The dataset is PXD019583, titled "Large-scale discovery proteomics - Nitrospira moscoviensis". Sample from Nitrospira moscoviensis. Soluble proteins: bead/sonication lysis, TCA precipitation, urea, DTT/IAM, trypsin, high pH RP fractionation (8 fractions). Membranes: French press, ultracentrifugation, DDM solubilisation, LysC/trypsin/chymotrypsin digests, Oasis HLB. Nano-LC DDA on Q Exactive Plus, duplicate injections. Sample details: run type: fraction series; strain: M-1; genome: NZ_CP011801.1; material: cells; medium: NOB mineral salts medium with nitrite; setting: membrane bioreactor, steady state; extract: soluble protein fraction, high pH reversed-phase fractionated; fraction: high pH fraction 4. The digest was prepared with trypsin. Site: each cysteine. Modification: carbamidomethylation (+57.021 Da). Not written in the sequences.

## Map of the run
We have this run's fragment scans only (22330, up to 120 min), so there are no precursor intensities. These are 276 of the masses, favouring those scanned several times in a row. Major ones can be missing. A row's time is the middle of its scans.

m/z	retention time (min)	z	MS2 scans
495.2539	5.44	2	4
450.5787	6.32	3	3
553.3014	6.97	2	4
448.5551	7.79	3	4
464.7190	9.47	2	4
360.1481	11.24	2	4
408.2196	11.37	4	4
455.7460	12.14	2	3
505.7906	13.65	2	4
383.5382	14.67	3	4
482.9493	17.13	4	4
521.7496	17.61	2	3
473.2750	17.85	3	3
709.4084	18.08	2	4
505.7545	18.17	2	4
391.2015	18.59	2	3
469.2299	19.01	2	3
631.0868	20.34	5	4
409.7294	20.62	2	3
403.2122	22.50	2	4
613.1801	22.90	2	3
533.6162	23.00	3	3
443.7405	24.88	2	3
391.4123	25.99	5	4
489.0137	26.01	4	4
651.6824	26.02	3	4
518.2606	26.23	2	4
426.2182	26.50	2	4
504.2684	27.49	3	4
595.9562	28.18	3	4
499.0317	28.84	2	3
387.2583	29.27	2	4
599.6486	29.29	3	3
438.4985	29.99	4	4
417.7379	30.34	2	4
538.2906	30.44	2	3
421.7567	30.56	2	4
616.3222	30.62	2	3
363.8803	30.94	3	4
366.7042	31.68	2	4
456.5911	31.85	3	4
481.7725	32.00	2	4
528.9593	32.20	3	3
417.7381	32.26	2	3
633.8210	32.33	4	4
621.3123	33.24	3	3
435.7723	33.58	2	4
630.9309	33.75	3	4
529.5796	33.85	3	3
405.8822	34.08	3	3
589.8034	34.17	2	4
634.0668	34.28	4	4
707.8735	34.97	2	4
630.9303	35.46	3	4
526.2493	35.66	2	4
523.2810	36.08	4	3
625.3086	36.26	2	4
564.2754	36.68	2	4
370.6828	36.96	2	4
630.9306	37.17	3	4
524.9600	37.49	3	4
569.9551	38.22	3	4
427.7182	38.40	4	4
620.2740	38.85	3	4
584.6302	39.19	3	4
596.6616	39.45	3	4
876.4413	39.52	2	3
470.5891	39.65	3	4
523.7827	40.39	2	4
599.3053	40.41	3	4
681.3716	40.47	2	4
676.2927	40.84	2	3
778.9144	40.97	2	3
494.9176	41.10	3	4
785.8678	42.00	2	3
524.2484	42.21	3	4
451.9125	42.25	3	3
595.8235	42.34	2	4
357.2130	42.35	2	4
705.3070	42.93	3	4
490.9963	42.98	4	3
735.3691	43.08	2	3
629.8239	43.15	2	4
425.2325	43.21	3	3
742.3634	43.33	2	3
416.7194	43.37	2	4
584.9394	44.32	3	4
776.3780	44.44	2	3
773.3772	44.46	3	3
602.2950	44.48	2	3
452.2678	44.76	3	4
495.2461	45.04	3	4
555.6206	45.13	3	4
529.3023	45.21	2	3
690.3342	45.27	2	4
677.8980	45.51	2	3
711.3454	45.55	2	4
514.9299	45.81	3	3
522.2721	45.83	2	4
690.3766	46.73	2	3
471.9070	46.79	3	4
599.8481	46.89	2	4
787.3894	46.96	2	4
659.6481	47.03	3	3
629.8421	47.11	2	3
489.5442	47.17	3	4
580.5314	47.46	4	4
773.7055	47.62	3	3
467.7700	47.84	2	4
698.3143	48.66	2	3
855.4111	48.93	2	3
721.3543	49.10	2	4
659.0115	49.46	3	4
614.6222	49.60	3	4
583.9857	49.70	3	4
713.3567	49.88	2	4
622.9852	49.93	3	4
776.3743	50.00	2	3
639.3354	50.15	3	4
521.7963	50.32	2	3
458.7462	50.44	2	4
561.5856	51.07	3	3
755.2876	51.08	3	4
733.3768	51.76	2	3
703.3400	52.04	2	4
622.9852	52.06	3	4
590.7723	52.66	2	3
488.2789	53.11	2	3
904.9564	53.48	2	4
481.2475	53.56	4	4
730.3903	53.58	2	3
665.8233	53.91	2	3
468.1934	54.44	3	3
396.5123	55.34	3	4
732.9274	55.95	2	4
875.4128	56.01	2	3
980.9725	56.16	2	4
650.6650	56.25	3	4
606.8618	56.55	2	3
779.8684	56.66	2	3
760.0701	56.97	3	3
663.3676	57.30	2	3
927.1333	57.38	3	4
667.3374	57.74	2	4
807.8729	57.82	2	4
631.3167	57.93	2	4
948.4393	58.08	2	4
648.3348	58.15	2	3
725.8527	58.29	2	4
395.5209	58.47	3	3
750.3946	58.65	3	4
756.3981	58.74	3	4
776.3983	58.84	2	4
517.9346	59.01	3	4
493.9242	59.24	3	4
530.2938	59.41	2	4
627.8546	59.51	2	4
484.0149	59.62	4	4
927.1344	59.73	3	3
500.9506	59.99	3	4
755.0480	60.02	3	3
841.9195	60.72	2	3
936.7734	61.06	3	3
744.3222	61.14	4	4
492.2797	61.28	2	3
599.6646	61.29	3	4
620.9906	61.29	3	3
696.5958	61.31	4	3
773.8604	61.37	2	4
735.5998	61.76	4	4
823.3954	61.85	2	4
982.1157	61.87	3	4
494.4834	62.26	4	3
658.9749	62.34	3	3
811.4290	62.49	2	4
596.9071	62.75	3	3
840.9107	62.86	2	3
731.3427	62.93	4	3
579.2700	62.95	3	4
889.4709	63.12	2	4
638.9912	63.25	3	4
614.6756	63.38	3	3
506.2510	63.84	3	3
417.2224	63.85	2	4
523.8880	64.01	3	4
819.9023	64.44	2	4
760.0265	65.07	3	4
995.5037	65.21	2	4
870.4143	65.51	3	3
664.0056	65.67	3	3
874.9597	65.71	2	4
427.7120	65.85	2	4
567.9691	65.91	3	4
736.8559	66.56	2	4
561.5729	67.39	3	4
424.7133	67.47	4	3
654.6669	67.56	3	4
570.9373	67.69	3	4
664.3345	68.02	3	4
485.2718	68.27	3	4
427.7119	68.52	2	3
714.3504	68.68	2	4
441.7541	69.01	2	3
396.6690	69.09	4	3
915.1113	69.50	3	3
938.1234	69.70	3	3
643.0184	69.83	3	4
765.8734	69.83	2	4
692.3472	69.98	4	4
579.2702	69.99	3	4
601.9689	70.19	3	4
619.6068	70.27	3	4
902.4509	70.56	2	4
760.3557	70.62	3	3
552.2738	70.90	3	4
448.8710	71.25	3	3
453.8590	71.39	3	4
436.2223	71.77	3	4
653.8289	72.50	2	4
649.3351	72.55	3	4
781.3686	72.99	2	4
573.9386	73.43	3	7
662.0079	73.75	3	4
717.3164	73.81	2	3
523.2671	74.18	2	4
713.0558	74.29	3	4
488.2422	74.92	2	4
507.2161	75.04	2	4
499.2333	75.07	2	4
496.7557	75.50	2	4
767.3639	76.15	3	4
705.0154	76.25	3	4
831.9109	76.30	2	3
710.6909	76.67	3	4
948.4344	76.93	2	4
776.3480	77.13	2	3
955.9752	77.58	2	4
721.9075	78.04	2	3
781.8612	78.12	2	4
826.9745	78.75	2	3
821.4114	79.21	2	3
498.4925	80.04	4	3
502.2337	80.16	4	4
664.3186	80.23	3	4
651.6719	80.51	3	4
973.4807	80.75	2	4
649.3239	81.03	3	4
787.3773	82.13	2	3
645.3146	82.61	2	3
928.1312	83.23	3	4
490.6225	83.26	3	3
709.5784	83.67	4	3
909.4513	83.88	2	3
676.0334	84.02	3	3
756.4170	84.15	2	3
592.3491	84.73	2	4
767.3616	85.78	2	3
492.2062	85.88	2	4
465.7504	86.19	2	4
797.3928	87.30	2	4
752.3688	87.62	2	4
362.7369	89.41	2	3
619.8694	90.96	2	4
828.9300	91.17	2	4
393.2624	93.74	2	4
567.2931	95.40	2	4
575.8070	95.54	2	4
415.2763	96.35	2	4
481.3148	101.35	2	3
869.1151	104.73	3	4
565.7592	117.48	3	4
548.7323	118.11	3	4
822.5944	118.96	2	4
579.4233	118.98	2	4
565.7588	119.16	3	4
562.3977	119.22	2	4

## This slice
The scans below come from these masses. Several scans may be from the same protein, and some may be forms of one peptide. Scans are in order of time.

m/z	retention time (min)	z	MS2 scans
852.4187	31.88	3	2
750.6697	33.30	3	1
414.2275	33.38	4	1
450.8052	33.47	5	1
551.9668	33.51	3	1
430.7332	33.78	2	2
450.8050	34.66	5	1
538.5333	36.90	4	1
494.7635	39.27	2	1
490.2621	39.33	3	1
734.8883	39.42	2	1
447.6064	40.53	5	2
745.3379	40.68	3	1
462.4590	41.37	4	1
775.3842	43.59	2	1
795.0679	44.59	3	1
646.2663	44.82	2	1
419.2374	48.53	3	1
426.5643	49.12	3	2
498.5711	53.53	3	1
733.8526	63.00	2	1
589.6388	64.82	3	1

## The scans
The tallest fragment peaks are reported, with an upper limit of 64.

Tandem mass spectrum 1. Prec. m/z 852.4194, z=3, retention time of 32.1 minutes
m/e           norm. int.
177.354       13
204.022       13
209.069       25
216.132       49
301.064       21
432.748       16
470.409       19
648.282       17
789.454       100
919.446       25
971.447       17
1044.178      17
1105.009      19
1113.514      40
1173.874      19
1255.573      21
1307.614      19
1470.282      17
Fragment matches: none
Match: no peptide assigned

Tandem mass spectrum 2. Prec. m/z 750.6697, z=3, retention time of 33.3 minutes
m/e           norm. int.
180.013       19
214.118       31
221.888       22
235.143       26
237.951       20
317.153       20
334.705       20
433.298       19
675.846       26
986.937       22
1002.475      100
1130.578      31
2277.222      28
Fragment matches:
* 1002.475 = y8
* 1130.578 = y9
* 214.118 = b3
Match: GGVYDGATDM(+15.99)HKPMSHEFVR
Confidence: toss-up, 60%

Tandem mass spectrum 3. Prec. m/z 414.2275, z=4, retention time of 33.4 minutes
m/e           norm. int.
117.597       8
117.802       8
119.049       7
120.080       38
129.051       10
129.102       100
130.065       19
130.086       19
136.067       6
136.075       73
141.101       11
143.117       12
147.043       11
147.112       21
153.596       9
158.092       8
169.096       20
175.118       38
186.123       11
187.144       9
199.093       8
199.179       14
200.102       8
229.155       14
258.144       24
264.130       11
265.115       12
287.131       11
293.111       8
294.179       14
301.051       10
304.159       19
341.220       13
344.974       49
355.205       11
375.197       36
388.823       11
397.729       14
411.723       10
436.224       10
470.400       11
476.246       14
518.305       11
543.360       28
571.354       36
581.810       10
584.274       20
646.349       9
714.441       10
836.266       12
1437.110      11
Fragment matches:
* 175.118 = y1
* 304.159 = y2
* 375.197 = y3
* 476.246 = y4
* 186.123 = b2
* 411.723 = b8^2
* 158.092 = y1-NH3
* 287.131 = y2-NH3
* 169.096 = b2-NH3
Match: GKTGLEHVVLGSTAER
Confidence: very likely, 90%

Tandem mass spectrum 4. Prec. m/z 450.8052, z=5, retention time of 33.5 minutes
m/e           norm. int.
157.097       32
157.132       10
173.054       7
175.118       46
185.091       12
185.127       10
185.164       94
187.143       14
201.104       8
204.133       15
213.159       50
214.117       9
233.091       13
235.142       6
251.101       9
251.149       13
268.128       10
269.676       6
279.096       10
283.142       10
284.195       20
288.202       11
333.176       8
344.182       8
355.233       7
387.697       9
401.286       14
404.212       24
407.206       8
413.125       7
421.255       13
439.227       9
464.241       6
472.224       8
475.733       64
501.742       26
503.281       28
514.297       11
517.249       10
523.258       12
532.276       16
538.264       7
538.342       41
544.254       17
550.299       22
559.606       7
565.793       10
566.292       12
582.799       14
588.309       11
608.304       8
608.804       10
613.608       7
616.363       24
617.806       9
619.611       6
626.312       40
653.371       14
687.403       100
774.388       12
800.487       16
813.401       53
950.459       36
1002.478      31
Fragment matches:
* 175.118 = y1
* 421.255 = y3
* 550.299 = y4
* 344.182 = y5^2
* 774.388 = y6
* 387.697 = y6^2
* 1002.478 = y8
* 501.742 = y8^2
* 565.793 = y9^2
* 472.224 = y11^3
* 544.254 = y13^3
* 214.117 = b3
* 566.292 = y9^2 isotope
Match: GGVYDGATDM(+15.99)HKPMSHEFVR
Confidence: near certain, 99%

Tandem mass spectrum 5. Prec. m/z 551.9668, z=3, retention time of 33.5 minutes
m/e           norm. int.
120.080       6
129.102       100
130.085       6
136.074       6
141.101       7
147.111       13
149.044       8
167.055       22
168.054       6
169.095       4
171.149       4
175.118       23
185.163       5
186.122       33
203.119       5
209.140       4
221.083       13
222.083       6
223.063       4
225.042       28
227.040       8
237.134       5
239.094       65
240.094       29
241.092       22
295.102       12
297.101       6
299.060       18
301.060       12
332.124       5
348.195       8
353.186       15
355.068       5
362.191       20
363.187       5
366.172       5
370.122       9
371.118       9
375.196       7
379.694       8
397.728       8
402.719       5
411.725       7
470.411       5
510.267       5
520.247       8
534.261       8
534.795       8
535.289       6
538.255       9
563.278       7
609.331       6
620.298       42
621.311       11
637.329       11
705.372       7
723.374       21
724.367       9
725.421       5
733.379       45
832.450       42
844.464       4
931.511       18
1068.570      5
The same neutral mass as scan 3, at another charge and at about the same time. The peaks in common include that scan's b2, b8^2, y1 and y3.
Fragment matches:
* 175.118 = y1
* 375.196 = y3
* 563.278 = y5
* 620.298 = y6
* 733.379 = y7
* 832.450 = y8
* 931.511 = y9
* 1068.570 = y10
* 534.795 = y10^2
* 186.122 = b2
* 723.374 = b7
* 362.191 = b7^2
* 411.725 = b8^2
* 169.095 = b2-NH3
* 705.372 = b7-H2O
* 353.186 = b7-H2O^2
* 402.719 = b8-H2O^2
* 366.172 = int EHV
Match: GKTGLEHVVLGSTAER
Confidence: near certain, 99%

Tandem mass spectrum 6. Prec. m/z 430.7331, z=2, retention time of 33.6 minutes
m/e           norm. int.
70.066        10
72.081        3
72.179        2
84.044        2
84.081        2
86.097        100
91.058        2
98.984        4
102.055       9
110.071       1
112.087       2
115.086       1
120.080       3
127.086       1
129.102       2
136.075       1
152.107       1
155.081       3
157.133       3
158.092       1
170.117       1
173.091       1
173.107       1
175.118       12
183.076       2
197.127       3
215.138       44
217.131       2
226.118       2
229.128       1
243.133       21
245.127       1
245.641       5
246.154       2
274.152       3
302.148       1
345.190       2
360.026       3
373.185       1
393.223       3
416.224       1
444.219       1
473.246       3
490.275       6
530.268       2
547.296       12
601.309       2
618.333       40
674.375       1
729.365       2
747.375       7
Fragment matches:
* 175.118 = y1
* 246.154 = y2
* 393.223 = y3
* 490.275 = y4
* 245.641 = y4^2
* 547.296 = y5
* 274.152 = y5^2
* 618.333 = y6
* 747.375 = y7
* 243.133 = b2
* 158.092 = y1-NH3
* 229.128 = y2-NH3
* 473.246 = y4-NH3
* 530.268 = y5-NH3
* 601.309 = y6-NH3
* 729.365 = y7-H2O
* 215.138 = a2
* 127.086 = int GP-CO
* 155.081 = int GP
* 217.131 = int PF-CO
* 226.118 = int AGP
* 245.127 = int PF
* 302.148 = int GPF
* 373.185 = int AGPF
* 70.066 = immonium P
* 84.044 = immonium E-H2O
* 86.097 = immonium L/I
* 102.055 = immonium E
* 112.087 = immonium R-NH3
* 120.080 = immonium F
Match: LEAGPFAR
Confidence: near certain, 99%

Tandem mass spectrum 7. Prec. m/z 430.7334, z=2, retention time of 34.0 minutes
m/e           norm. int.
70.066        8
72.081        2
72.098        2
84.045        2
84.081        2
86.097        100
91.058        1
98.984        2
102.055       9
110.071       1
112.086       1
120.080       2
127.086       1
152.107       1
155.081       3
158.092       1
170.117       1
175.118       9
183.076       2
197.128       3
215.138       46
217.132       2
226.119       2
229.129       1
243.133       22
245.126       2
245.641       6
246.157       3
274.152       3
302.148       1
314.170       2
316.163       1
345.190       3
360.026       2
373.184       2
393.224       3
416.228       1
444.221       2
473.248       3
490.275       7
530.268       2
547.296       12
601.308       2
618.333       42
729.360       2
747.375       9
The same precursor as scan 6 and at about the same time. Recurring here: scan 6's y2, y3, y4, y4^2, y5, y5^2, y6 and y7.
Fragment matches:
* 175.118 = y1
* 246.157 = y2
* 393.224 = y3
* 490.275 = y4
* 245.641 = y4^2
* 547.296 = y5
* 274.152 = y5^2
* 618.333 = y6
* 747.375 = y7
* 243.133 = b2
* 314.170 = b3
* 158.092 = y1-NH3
* 229.129 = y2-NH3
* 473.248 = y4-NH3
* 530.268 = y5-NH3
* 601.308 = y6-NH3
* 729.360 = y7-H2O
* 215.138 = a2
* 127.086 = int GP-CO
* 155.081 = int GP
* 217.132 = int PF-CO
* 226.119 = int AGP
* 245.126 = int PF
* 302.148 = int GPF
* 316.163 = int PFA
* 373.184 = int AGPF
* 70.066 = immonium P
* 84.045 = immonium E-H2O
* 86.097 = immonium L/I
* 102.055 = immonium E
* 112.086 = immonium R-NH3
* 120.080 = immonium F
Match: LEAGPFAR
Confidence: near certain, 99%

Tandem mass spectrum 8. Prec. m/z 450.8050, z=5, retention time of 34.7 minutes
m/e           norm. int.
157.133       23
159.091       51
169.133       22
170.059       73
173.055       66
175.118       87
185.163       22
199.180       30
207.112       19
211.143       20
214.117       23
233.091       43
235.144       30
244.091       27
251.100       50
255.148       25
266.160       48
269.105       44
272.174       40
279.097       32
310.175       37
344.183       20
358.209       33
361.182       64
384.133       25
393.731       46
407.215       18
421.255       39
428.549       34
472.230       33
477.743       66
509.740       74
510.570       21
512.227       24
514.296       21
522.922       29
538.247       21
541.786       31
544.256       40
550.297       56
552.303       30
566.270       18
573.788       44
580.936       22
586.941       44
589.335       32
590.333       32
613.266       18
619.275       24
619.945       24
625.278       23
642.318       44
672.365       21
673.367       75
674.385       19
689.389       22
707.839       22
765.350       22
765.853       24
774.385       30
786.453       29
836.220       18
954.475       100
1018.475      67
The same precursor as scan 4. A modification may sit on another residue here, which would move the fragments between the two sites. Shared peaks include scan 4's b3, y1, y3, y4, y5^2, y6, y11^3 and y13^3.
Fragment matches:
* 175.118 = y1
* 421.255 = y3
* 550.297 = y4
* 344.183 = y5^2
* 774.385 = y6
* 1018.475 = y8
* 509.740 = y8^2
* 573.788 = y9^2
* 642.318 = y10^2
* 428.549 = y10^3
* 707.839 = y11^2
* 472.230 = y11^3
* 765.350 = y12^2
* 510.570 = y12^3
* 544.256 = y13^3
* 586.941 = y15^3
* 625.278 = y16^3
* 214.117 = b3
* 954.475 = y8-CH4SO
* 477.743 = y8-CH4SO^2
* 541.786 = y9-CH4SO^2
* 244.091 = int DGA
* 384.133 = int DMH
* 512.227 = int DMHK
* 765.853 = y12^2 isotope
Match: GGVYDGATDMHKPM(+15.99)SHEFVR
Confidence: near certain, 99%

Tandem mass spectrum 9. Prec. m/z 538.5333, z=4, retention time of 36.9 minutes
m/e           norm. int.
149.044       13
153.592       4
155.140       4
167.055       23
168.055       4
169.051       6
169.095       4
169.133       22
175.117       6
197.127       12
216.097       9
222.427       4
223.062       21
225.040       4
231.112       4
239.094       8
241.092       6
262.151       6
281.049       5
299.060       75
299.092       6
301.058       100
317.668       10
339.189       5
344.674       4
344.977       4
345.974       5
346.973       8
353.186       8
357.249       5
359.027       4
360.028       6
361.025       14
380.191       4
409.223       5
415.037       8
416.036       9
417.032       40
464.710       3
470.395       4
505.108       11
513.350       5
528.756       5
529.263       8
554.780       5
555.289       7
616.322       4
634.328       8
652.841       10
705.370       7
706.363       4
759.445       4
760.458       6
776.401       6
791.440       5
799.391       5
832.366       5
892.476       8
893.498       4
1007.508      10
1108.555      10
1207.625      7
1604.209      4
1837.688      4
Fragment matches:
* 357.249 = y3
* 513.350 = y4
* 791.440 = y6
* 892.476 = y7
* 1007.508 = y8
* 1108.555 = y9
* 554.780 = y9^2
* 1207.625 = y10
* 652.841 = y11^2
* 634.328 = b6
* 317.668 = b6^2
* 705.370 = b7
* 353.186 = b7^2
* 776.401 = b8
* 616.322 = b6-H2O
* 344.674 = b7-NH3^2
* 380.191 = b8-NH3^2
Match: PLHTGQAAAPVTDTYDRPLK
Confidence: near certain, 99%

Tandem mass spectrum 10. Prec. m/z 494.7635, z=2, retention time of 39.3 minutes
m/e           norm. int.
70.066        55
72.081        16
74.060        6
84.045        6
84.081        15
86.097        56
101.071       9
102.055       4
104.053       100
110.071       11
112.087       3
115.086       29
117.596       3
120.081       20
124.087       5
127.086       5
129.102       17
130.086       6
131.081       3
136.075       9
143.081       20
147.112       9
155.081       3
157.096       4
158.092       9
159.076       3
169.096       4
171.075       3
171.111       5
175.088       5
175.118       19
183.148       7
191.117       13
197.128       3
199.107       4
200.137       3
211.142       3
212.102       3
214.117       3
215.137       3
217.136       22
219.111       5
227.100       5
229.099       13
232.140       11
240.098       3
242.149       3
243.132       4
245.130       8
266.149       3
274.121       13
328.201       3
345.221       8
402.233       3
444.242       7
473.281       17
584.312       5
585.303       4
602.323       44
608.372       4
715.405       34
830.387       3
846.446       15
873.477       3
Fragment matches:
* 175.118 = y1
* 232.140 = y2
* 345.221 = y3
* 473.281 = y4
* 602.323 = y5
* 715.405 = y6
* 846.446 = y7
* 143.081 = b2
* 274.121 = b3
* 158.092 = y1-NH3
* 584.312 = y5-H2O
* 115.086 = a2
* 171.111 = int LG
* 215.137 = int LE-CO
* 217.136 = int ML-CO
* 242.149 = int QL
* 243.132 = int LE
* 245.130 = int ML
* 84.045 = immonium E-H2O
* 86.097 = immonium L/I
* 101.071 = immonium Q
* 102.055 = immonium E
* 104.053 = immonium M
* 112.087 = immonium R-NH3
Match: AAMLEQLGR
Confidence: near certain, 99%

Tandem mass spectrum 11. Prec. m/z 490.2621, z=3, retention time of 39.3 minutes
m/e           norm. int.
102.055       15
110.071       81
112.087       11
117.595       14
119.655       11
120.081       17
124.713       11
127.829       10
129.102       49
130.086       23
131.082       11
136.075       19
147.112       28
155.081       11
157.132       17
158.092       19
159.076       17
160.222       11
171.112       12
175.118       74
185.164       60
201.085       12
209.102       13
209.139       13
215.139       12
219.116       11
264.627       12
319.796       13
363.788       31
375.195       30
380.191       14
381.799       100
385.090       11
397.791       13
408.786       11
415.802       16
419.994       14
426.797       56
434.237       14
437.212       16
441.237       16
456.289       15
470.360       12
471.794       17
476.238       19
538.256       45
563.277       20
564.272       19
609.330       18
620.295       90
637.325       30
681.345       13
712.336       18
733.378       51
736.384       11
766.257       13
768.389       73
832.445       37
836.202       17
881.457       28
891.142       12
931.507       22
Compared with scan 5, this peptide measures about 185.11 Da lighter. Shared peaks include scan 5's y1, y3, y5, y6, y7, y8 and y9. Moved by the same mass: that scan's b7 to 538.256 (b5 here).
Fragment matches:
* 175.118 = y1
* 375.195 = y3
* 476.238 = y4
* 563.277 = y5
* 620.295 = y6
* 733.378 = y7
* 832.445 = y8
* 931.507 = y9
* 159.076 = b2
* 538.256 = b5
* 637.325 = b6
* 736.384 = b7
* 158.092 = y1-NH3
* 131.082 = a2
* 609.330 = a6
* 380.191 = int LEH
* 437.212 = int GLEH
* 102.055 = immonium E
* 110.071 = immonium H
* 112.087 = immonium R-NH3
Match: TGLEHVVLGSTAER
Confidence: near certain, 99%

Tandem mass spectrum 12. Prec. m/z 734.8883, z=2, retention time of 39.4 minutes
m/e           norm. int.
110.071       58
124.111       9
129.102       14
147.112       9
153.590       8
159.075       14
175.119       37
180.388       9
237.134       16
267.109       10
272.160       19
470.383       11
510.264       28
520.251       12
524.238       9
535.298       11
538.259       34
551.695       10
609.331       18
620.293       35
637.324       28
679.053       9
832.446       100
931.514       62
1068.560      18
The same neutral mass as scan 11, at another charge and at about the same time. Recurring here: scan 11's b2, b5, b6, y1, y6, y8 and y9.
Fragment matches:
* 175.119 = y1
* 620.293 = y6
* 832.446 = y8
* 931.514 = y9
* 1068.560 = y10
* 159.075 = b2
* 272.160 = b3
* 538.259 = b5
* 637.324 = b6
* 520.251 = b5-H2O
* 510.264 = a5
* 609.331 = a6
* 237.134 = int HV
* 267.109 = int EH
* 110.071 = immonium H
Match: TGLEHVVLGSTAER
Confidence: near certain, 99%

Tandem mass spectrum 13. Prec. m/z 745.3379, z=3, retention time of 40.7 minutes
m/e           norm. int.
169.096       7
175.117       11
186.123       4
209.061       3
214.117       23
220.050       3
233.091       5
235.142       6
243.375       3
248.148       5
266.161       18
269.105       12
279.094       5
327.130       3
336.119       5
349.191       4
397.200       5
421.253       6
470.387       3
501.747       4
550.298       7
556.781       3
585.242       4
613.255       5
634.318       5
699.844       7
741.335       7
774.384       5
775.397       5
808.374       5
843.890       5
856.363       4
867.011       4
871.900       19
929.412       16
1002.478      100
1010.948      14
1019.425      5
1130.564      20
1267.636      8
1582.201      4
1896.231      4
Against scan 8, this peptide measures about 16.00 Da lighter. Shared peaks include that scan's b3, y1, y3, y4 and y6. Moved by the same mass, divided by the ion's charge: that scan's y8 to 1002.478, y8^2 to 501.747, y10^2 to 634.318, y11^2 to 699.844.
Fragment matches:
* 175.117 = y1
* 421.253 = y3
* 550.298 = y4
* 774.384 = y6
* 1002.478 = y8
* 501.747 = y8^2
* 1130.564 = y9
* 1267.636 = y10
* 634.318 = y10^2
* 699.844 = y11^2
* 871.900 = y15^2
* 929.412 = y16^2
* 1010.948 = y17^2
* 214.117 = b3
* 556.781 = y9-H2O^2
* 186.123 = a3
* 266.161 = int HK
* 269.105 = int MH
* 279.094 = int YD
* 336.119 = int YDG
* 397.200 = int MHK
Match: GGVYDGATDMHKPMSHEFVR
Confidence: near certain, 99%

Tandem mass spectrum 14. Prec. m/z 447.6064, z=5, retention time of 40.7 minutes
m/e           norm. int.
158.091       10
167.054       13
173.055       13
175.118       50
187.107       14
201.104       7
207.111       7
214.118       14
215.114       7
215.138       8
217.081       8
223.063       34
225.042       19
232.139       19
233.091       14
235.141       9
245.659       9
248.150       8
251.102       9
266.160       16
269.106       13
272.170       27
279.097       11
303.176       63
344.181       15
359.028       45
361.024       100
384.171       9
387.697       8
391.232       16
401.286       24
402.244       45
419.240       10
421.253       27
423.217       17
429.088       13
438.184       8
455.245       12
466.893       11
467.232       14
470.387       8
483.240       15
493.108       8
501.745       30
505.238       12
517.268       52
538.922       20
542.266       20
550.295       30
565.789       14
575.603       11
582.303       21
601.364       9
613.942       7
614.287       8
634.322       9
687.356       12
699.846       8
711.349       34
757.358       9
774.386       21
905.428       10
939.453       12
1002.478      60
Same neutral mass as scan 13, at another charge and at about the same time. Shared peaks include scan 13's y1, y3, y4, y6, y8, y8^2, y10^2 and y11^2.
Fragment matches:
* 175.118 = y1
* 421.253 = y3
* 550.295 = y4
* 687.356 = y5
* 344.181 = y5^2
* 774.386 = y6
* 387.697 = y6^2
* 905.428 = y7
* 1002.478 = y8
* 501.745 = y8^2
* 565.789 = y9^2
* 634.322 = y10^2
* 423.217 = y10^3
* 699.846 = y11^2
* 466.893 = y11^3
* 757.358 = y12^2
* 505.238 = y12^3
* 538.922 = y13^3
* 214.118 = b3
* 158.091 = y1-NH3
Match: GGVYDGATDMHKPMSHEFVR
Confidence: near certain, 99%

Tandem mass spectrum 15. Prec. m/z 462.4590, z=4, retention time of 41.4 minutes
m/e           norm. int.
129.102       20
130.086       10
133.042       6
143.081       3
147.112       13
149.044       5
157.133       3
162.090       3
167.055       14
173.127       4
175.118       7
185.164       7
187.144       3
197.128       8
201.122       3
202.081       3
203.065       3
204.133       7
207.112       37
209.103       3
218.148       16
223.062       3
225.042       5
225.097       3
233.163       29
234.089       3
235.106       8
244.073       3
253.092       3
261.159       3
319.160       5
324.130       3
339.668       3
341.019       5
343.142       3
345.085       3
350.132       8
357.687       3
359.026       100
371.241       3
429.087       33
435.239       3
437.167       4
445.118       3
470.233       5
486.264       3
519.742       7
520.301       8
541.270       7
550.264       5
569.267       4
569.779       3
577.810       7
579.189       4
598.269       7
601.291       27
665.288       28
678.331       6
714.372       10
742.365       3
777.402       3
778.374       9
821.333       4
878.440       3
Fragment matches:
* 147.112 = y1
* 218.148 = y2
* 470.233 = y4
* 541.270 = y5
* 678.331 = y6
* 339.668 = y6^2
* 777.402 = y7
* 878.440 = y8
* 519.742 = y9^2
* 569.267 = y10^2
* 235.106 = b2
* 350.132 = b3
* 437.167 = b4
* 129.102 = y1-H2O
* 130.086 = y1-NH3
* 201.122 = y2-NH3
* 579.189 = b5-H2O
* 207.112 = a2
* 324.130 = int AHD
* 133.042 = immonium C(cam)
Match: SFDSCLVCTVHAHDAK
Confidence: near certain, 99%

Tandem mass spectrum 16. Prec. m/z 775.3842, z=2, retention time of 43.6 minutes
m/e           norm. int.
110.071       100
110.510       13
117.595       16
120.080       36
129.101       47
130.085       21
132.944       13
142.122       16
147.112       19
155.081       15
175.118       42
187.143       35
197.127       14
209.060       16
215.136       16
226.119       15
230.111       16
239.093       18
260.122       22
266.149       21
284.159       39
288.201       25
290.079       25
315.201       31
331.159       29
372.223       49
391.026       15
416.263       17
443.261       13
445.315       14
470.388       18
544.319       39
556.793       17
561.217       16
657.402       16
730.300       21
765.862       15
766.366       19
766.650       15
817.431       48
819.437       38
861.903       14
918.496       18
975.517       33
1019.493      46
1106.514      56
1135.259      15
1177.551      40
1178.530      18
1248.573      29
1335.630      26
Fragment matches:
* 175.118 = y1
* 416.263 = y3
* 544.319 = y5
* 657.402 = y6
* 817.431 = y7
* 1019.493 = y9
* 1106.514 = y10
* 1177.551 = y11
* 1335.630 = y13
* 215.136 = b2
* 197.127 = b2-H2O
* 284.159 = b3-H2O
* 187.143 = a2
* 766.366 = p-H2O^2
* 230.111 = int SAA
* 260.122 = int TSA
* 331.159 = int TSAA
Match: ITSAASSDCLGALQR
Confidence: near certain, 99%
Another precursor seems to contribute: ECFHGVAFSAAGPAK/2 at m/z 774.86, with y1 147.112, b2 290.079, y3 315.201, y4 372.223, y5 443.261, b6 730.300, y9 819.437, y10 918.496, y11 975.517

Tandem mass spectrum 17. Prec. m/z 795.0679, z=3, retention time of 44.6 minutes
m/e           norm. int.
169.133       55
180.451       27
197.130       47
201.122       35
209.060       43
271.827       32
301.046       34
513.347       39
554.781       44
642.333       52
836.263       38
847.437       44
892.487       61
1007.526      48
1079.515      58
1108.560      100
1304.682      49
Compared with scan 9, the neutral mass is about 232.08 Da heavier. The peaks in common include that scan's y4, y7, y8, y9 and y9^2.
Fragment matches:
* 513.347 = y4
* 892.487 = y7
* 1007.526 = y8
* 1108.560 = y9
* 554.781 = y9^2
* 1304.682 = y11
* 1079.515 = b11
* 169.133 = int PV-CO
* 197.130 = int PV
* 201.122 = int VT
Match: MTPLHTGQAAAPVTDTYDRPLK
Confidence: toss-up, 60%

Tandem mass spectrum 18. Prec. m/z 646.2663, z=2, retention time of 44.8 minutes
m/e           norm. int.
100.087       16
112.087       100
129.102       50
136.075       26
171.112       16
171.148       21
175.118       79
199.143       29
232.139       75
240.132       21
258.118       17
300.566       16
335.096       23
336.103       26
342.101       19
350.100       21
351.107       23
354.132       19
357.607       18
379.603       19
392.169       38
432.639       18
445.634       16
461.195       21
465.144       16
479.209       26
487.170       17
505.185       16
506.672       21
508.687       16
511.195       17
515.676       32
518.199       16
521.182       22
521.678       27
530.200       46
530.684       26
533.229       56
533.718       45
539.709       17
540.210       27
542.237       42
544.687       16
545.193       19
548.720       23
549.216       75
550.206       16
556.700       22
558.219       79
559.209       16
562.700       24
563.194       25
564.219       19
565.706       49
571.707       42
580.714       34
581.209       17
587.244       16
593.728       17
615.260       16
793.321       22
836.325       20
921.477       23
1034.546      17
Fragment matches: none
Match: no peptide assigned

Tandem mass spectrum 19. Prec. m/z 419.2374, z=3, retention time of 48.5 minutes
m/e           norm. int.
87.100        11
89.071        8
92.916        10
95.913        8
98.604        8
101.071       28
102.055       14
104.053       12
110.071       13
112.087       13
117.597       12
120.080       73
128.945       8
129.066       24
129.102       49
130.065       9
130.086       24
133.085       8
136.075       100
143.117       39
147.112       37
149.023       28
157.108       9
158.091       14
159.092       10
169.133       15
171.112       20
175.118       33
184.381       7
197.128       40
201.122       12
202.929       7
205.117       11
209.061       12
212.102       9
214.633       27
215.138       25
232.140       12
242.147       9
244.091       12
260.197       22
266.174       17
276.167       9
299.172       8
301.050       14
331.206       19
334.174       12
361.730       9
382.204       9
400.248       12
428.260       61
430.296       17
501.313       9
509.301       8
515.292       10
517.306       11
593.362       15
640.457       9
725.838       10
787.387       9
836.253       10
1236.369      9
Fragment matches:
* 175.118 = y1
* 232.140 = y2
* 331.206 = y3
* 428.260 = y4
* 214.633 = y4^2
* 515.292 = y5
* 171.112 = b2
* 299.172 = b3
* 157.108 = y1-H2O
* 158.091 = y1-NH3
* 382.204 = b4-H2O
* 143.117 = a2
* 101.071 = immonium Q
* 112.087 = immonium R-NH3
Match: AVQTLDISPVGR
Confidence: near certain, 99%

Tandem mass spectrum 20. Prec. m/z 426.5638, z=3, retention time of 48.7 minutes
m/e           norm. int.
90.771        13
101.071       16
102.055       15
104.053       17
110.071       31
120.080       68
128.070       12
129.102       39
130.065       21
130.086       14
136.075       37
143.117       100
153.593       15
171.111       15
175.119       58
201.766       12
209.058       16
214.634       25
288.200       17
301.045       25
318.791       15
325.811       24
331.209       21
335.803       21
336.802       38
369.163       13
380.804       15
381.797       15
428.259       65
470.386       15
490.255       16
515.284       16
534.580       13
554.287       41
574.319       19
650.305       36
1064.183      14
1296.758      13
Relative to scan 19, the neutral mass is about 21.98 Da heavier. Recurring here: scan 19's b2, y1, y3, y4, y4^2 and y5.
Fragment matches:
* 175.119 = y1
* 331.209 = y3
* 428.259 = y4
* 214.634 = y4^2
* 515.284 = y5
* 490.255 = y9^2
* 554.287 = y10^2
* 171.111 = b2
* 650.305 = b6
* 143.117 = a2
* 101.071 = immonium Q
Match: AVQTLDISPVGR, carrying a sodium ion in place of a proton (+21.982 Da) at an undetermined site
Confidence: very likely, 90%

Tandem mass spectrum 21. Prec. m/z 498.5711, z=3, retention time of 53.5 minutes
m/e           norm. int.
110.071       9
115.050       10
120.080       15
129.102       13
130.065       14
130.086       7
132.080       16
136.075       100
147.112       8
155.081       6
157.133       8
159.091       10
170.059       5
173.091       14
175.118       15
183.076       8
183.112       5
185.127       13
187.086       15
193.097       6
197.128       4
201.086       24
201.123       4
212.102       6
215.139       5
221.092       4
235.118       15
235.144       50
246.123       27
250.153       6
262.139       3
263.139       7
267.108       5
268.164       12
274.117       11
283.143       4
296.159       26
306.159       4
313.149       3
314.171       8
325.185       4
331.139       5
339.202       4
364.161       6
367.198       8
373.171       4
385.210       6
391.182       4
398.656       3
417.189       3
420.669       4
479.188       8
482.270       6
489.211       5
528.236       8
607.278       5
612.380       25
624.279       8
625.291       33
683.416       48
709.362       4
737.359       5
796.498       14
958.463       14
Fragment matches:
* 147.112 = y1
* 262.139 = y2
* 391.182 = y3
* 528.236 = y4
* 625.291 = y5
* 313.149 = y5^2
* 958.463 = y8
* 263.139 = b2
* 129.102 = y1-H2O
* 130.086 = y1-NH3
* 373.171 = y3-H2O
* 607.278 = y5-H2O
* 235.144 = a2
* 331.139 = int SWG
* 364.161 = int PHE
* 479.188 = int PHED
* 110.071 = immonium H
* 136.075 = immonium Y
* 159.091 = immonium W
Match: YVSWGYLPHEDK
Confidence: near certain, 99%
Another precursor seems to contribute: EAIALPNIR/2 at m/z 498.79, with y1 175.118, b2 201.086, b3 314.171, y5 612.380, y6 683.416, y7 796.498

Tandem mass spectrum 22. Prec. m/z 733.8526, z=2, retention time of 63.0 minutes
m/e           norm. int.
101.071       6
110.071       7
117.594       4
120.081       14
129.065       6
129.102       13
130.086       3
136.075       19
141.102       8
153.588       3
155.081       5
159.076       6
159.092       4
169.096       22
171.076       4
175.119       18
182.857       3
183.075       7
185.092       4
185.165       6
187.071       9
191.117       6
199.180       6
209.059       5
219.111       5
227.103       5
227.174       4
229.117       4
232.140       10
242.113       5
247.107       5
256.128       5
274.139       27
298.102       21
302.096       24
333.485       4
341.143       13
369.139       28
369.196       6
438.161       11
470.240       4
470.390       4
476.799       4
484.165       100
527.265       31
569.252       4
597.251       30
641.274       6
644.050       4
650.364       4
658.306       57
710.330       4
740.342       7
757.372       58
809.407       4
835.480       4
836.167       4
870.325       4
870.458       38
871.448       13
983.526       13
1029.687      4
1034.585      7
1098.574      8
Fragment matches:
* 175.119 = y1
* 232.140 = y2
* 369.196 = y3
* 470.240 = y4
* 527.265 = y5
* 658.306 = y6
* 757.372 = y7
* 870.458 = y8
* 983.526 = y9
* 1098.574 = y10
* 183.075 = b2
* 298.102 = b3
* 369.139 = b4
* 484.165 = b5
* 597.251 = b6
* 710.330 = b7
* 809.407 = b8
* 641.274 = y6-NH3
* 740.342 = y7-NH3
* 155.081 = a2
* 341.143 = a4
* 569.252 = a6
* 159.076 = int GT
* 187.071 = int AD
* 199.180 = int LL-CO
* 227.174 = int LL
* 229.117 = int DL
* 302.096 = int DAD
* 101.071 = immonium Q
* 110.071 = immonium H
Match: (-17.03)-QADADLLVMGTHGR
Confidence: near certain, 99%

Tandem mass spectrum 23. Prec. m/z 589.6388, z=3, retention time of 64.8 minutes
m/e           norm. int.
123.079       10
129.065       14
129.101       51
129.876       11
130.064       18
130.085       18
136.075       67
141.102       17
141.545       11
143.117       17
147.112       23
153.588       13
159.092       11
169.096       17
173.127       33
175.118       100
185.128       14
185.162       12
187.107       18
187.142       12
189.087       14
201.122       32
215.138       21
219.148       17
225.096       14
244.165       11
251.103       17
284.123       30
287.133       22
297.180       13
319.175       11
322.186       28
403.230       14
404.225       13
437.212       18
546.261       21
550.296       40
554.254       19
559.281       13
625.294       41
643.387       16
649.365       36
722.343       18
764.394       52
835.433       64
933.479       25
Fragment matches:
* 175.118 = y1
* 403.230 = y3
* 550.296 = y4
* 649.365 = y5
* 764.394 = y6
* 189.087 = b2
* 554.254 = b5
* 625.294 = b6
* 722.343 = b7
* 835.433 = b8
* 287.133 = y2-NH3
* 284.123 = int PAD
* 322.186 = int LHA
* 437.212 = int DLHA
Match: TSDLHAPLPADVFVER
Confidence: near certain, 99%

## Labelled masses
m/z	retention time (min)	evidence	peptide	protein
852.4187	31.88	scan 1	no label	-
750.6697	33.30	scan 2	GGVYDGATDM(+15.99)HKPMSHEFVR (uncertain)	Putative NiFe hydrogenase large subunit (A0A088NAA0), if the peptide is right
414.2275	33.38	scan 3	GKTGLEHVVLGSTAER	Putative Universal stress protein (A0A0K2GHW2)
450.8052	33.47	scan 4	GGVYDGATDM(+15.99)HKPMSHEFVR	Putative NiFe hydrogenase large subunit (A0A088NAA0)
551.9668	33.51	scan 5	GKTGLEHVVLGSTAER	Putative Universal stress protein (A0A0K2GHW2)
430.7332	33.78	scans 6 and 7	LEAGPFAR	Putative NiFe hydrogenase large subunit (A0A088NAA0)
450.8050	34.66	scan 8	GGVYDGATDMHKPM(+15.99)SHEFVR	Putative NiFe hydrogenase large subunit (A0A088NAA0)
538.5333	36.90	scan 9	PLHTGQAAAPVTDTYDRPLK	moaA
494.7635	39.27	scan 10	AAMLEQLGR	moaA
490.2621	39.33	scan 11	TGLEHVVLGSTAER	Putative Universal stress protein (A0A0K2GHW2)
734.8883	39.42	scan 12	TGLEHVVLGSTAER	Putative Universal stress protein (A0A0K2GHW2)
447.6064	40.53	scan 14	GGVYDGATDMHKPMSHEFVR	Putative NiFe hydrogenase large subunit (A0A088NAA0)
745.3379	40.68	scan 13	GGVYDGATDMHKPMSHEFVR	Putative NiFe hydrogenase large subunit (A0A088NAA0)
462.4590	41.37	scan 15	SFDSCLVCTVHAHDAK	Putative NiFe hydrogenase large subunit (A0A088NAA0)
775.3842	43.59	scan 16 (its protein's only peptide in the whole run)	ITSAASSDCLGALQR	Transcriptional regulator (A0A0K2GH03) (rests on one peptide)
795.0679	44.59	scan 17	MTPLHTGQAAAPVTDTYDRPLK (uncertain)	moaA, if the peptide is right
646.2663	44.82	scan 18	no label	-
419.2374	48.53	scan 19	AVQTLDISPVGR	Putative NiFe hydrogenase large subunit (A0A088NAA0)
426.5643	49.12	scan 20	AVQTLDISPVGR plus a sodium ion in place of a proton (+21.982 Da), site not determined	Putative NiFe hydrogenase large subunit (A0A088NAA0)
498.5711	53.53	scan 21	YVSWGYLPHEDK	Putative NiFe hydrogenase large subunit (A0A088NAA0)
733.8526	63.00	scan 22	(-17.03)-QADADLLVMGTHGR	Putative Universal stress protein (A0A0K2GHW2)
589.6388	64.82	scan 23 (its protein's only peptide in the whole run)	TSDLHAPLPADVFVER	pqqC (rests on one peptide)

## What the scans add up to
- Scans 3, 5, 11, 12 and 22: 3 peptides of Putative Universal stress protein (NITMOv2_3828, A0A0K2GHW2). These scans cover residues 115-130 and 255-268 of its 321 residues.
- Scans 4, 6, 7, 8, 13, 14, 15, 19, 20 and 21: 5 peptides of Putative NiFe hydrogenase large subunit (NITMOv2_1640, A0A088NAA0). These scans cover residues 2-13, 257-268, 285-304, 354-361 and 505-520 of its 531 residues. Scan 2 may belong here too.
- Scans 9 and 10: 2 peptides of GTP 3',8-cyclase (moaA, A0A0K2GA69). These scans cover residues 3-22 and 218-226 of its 354 residues. Scan 17 may belong here too.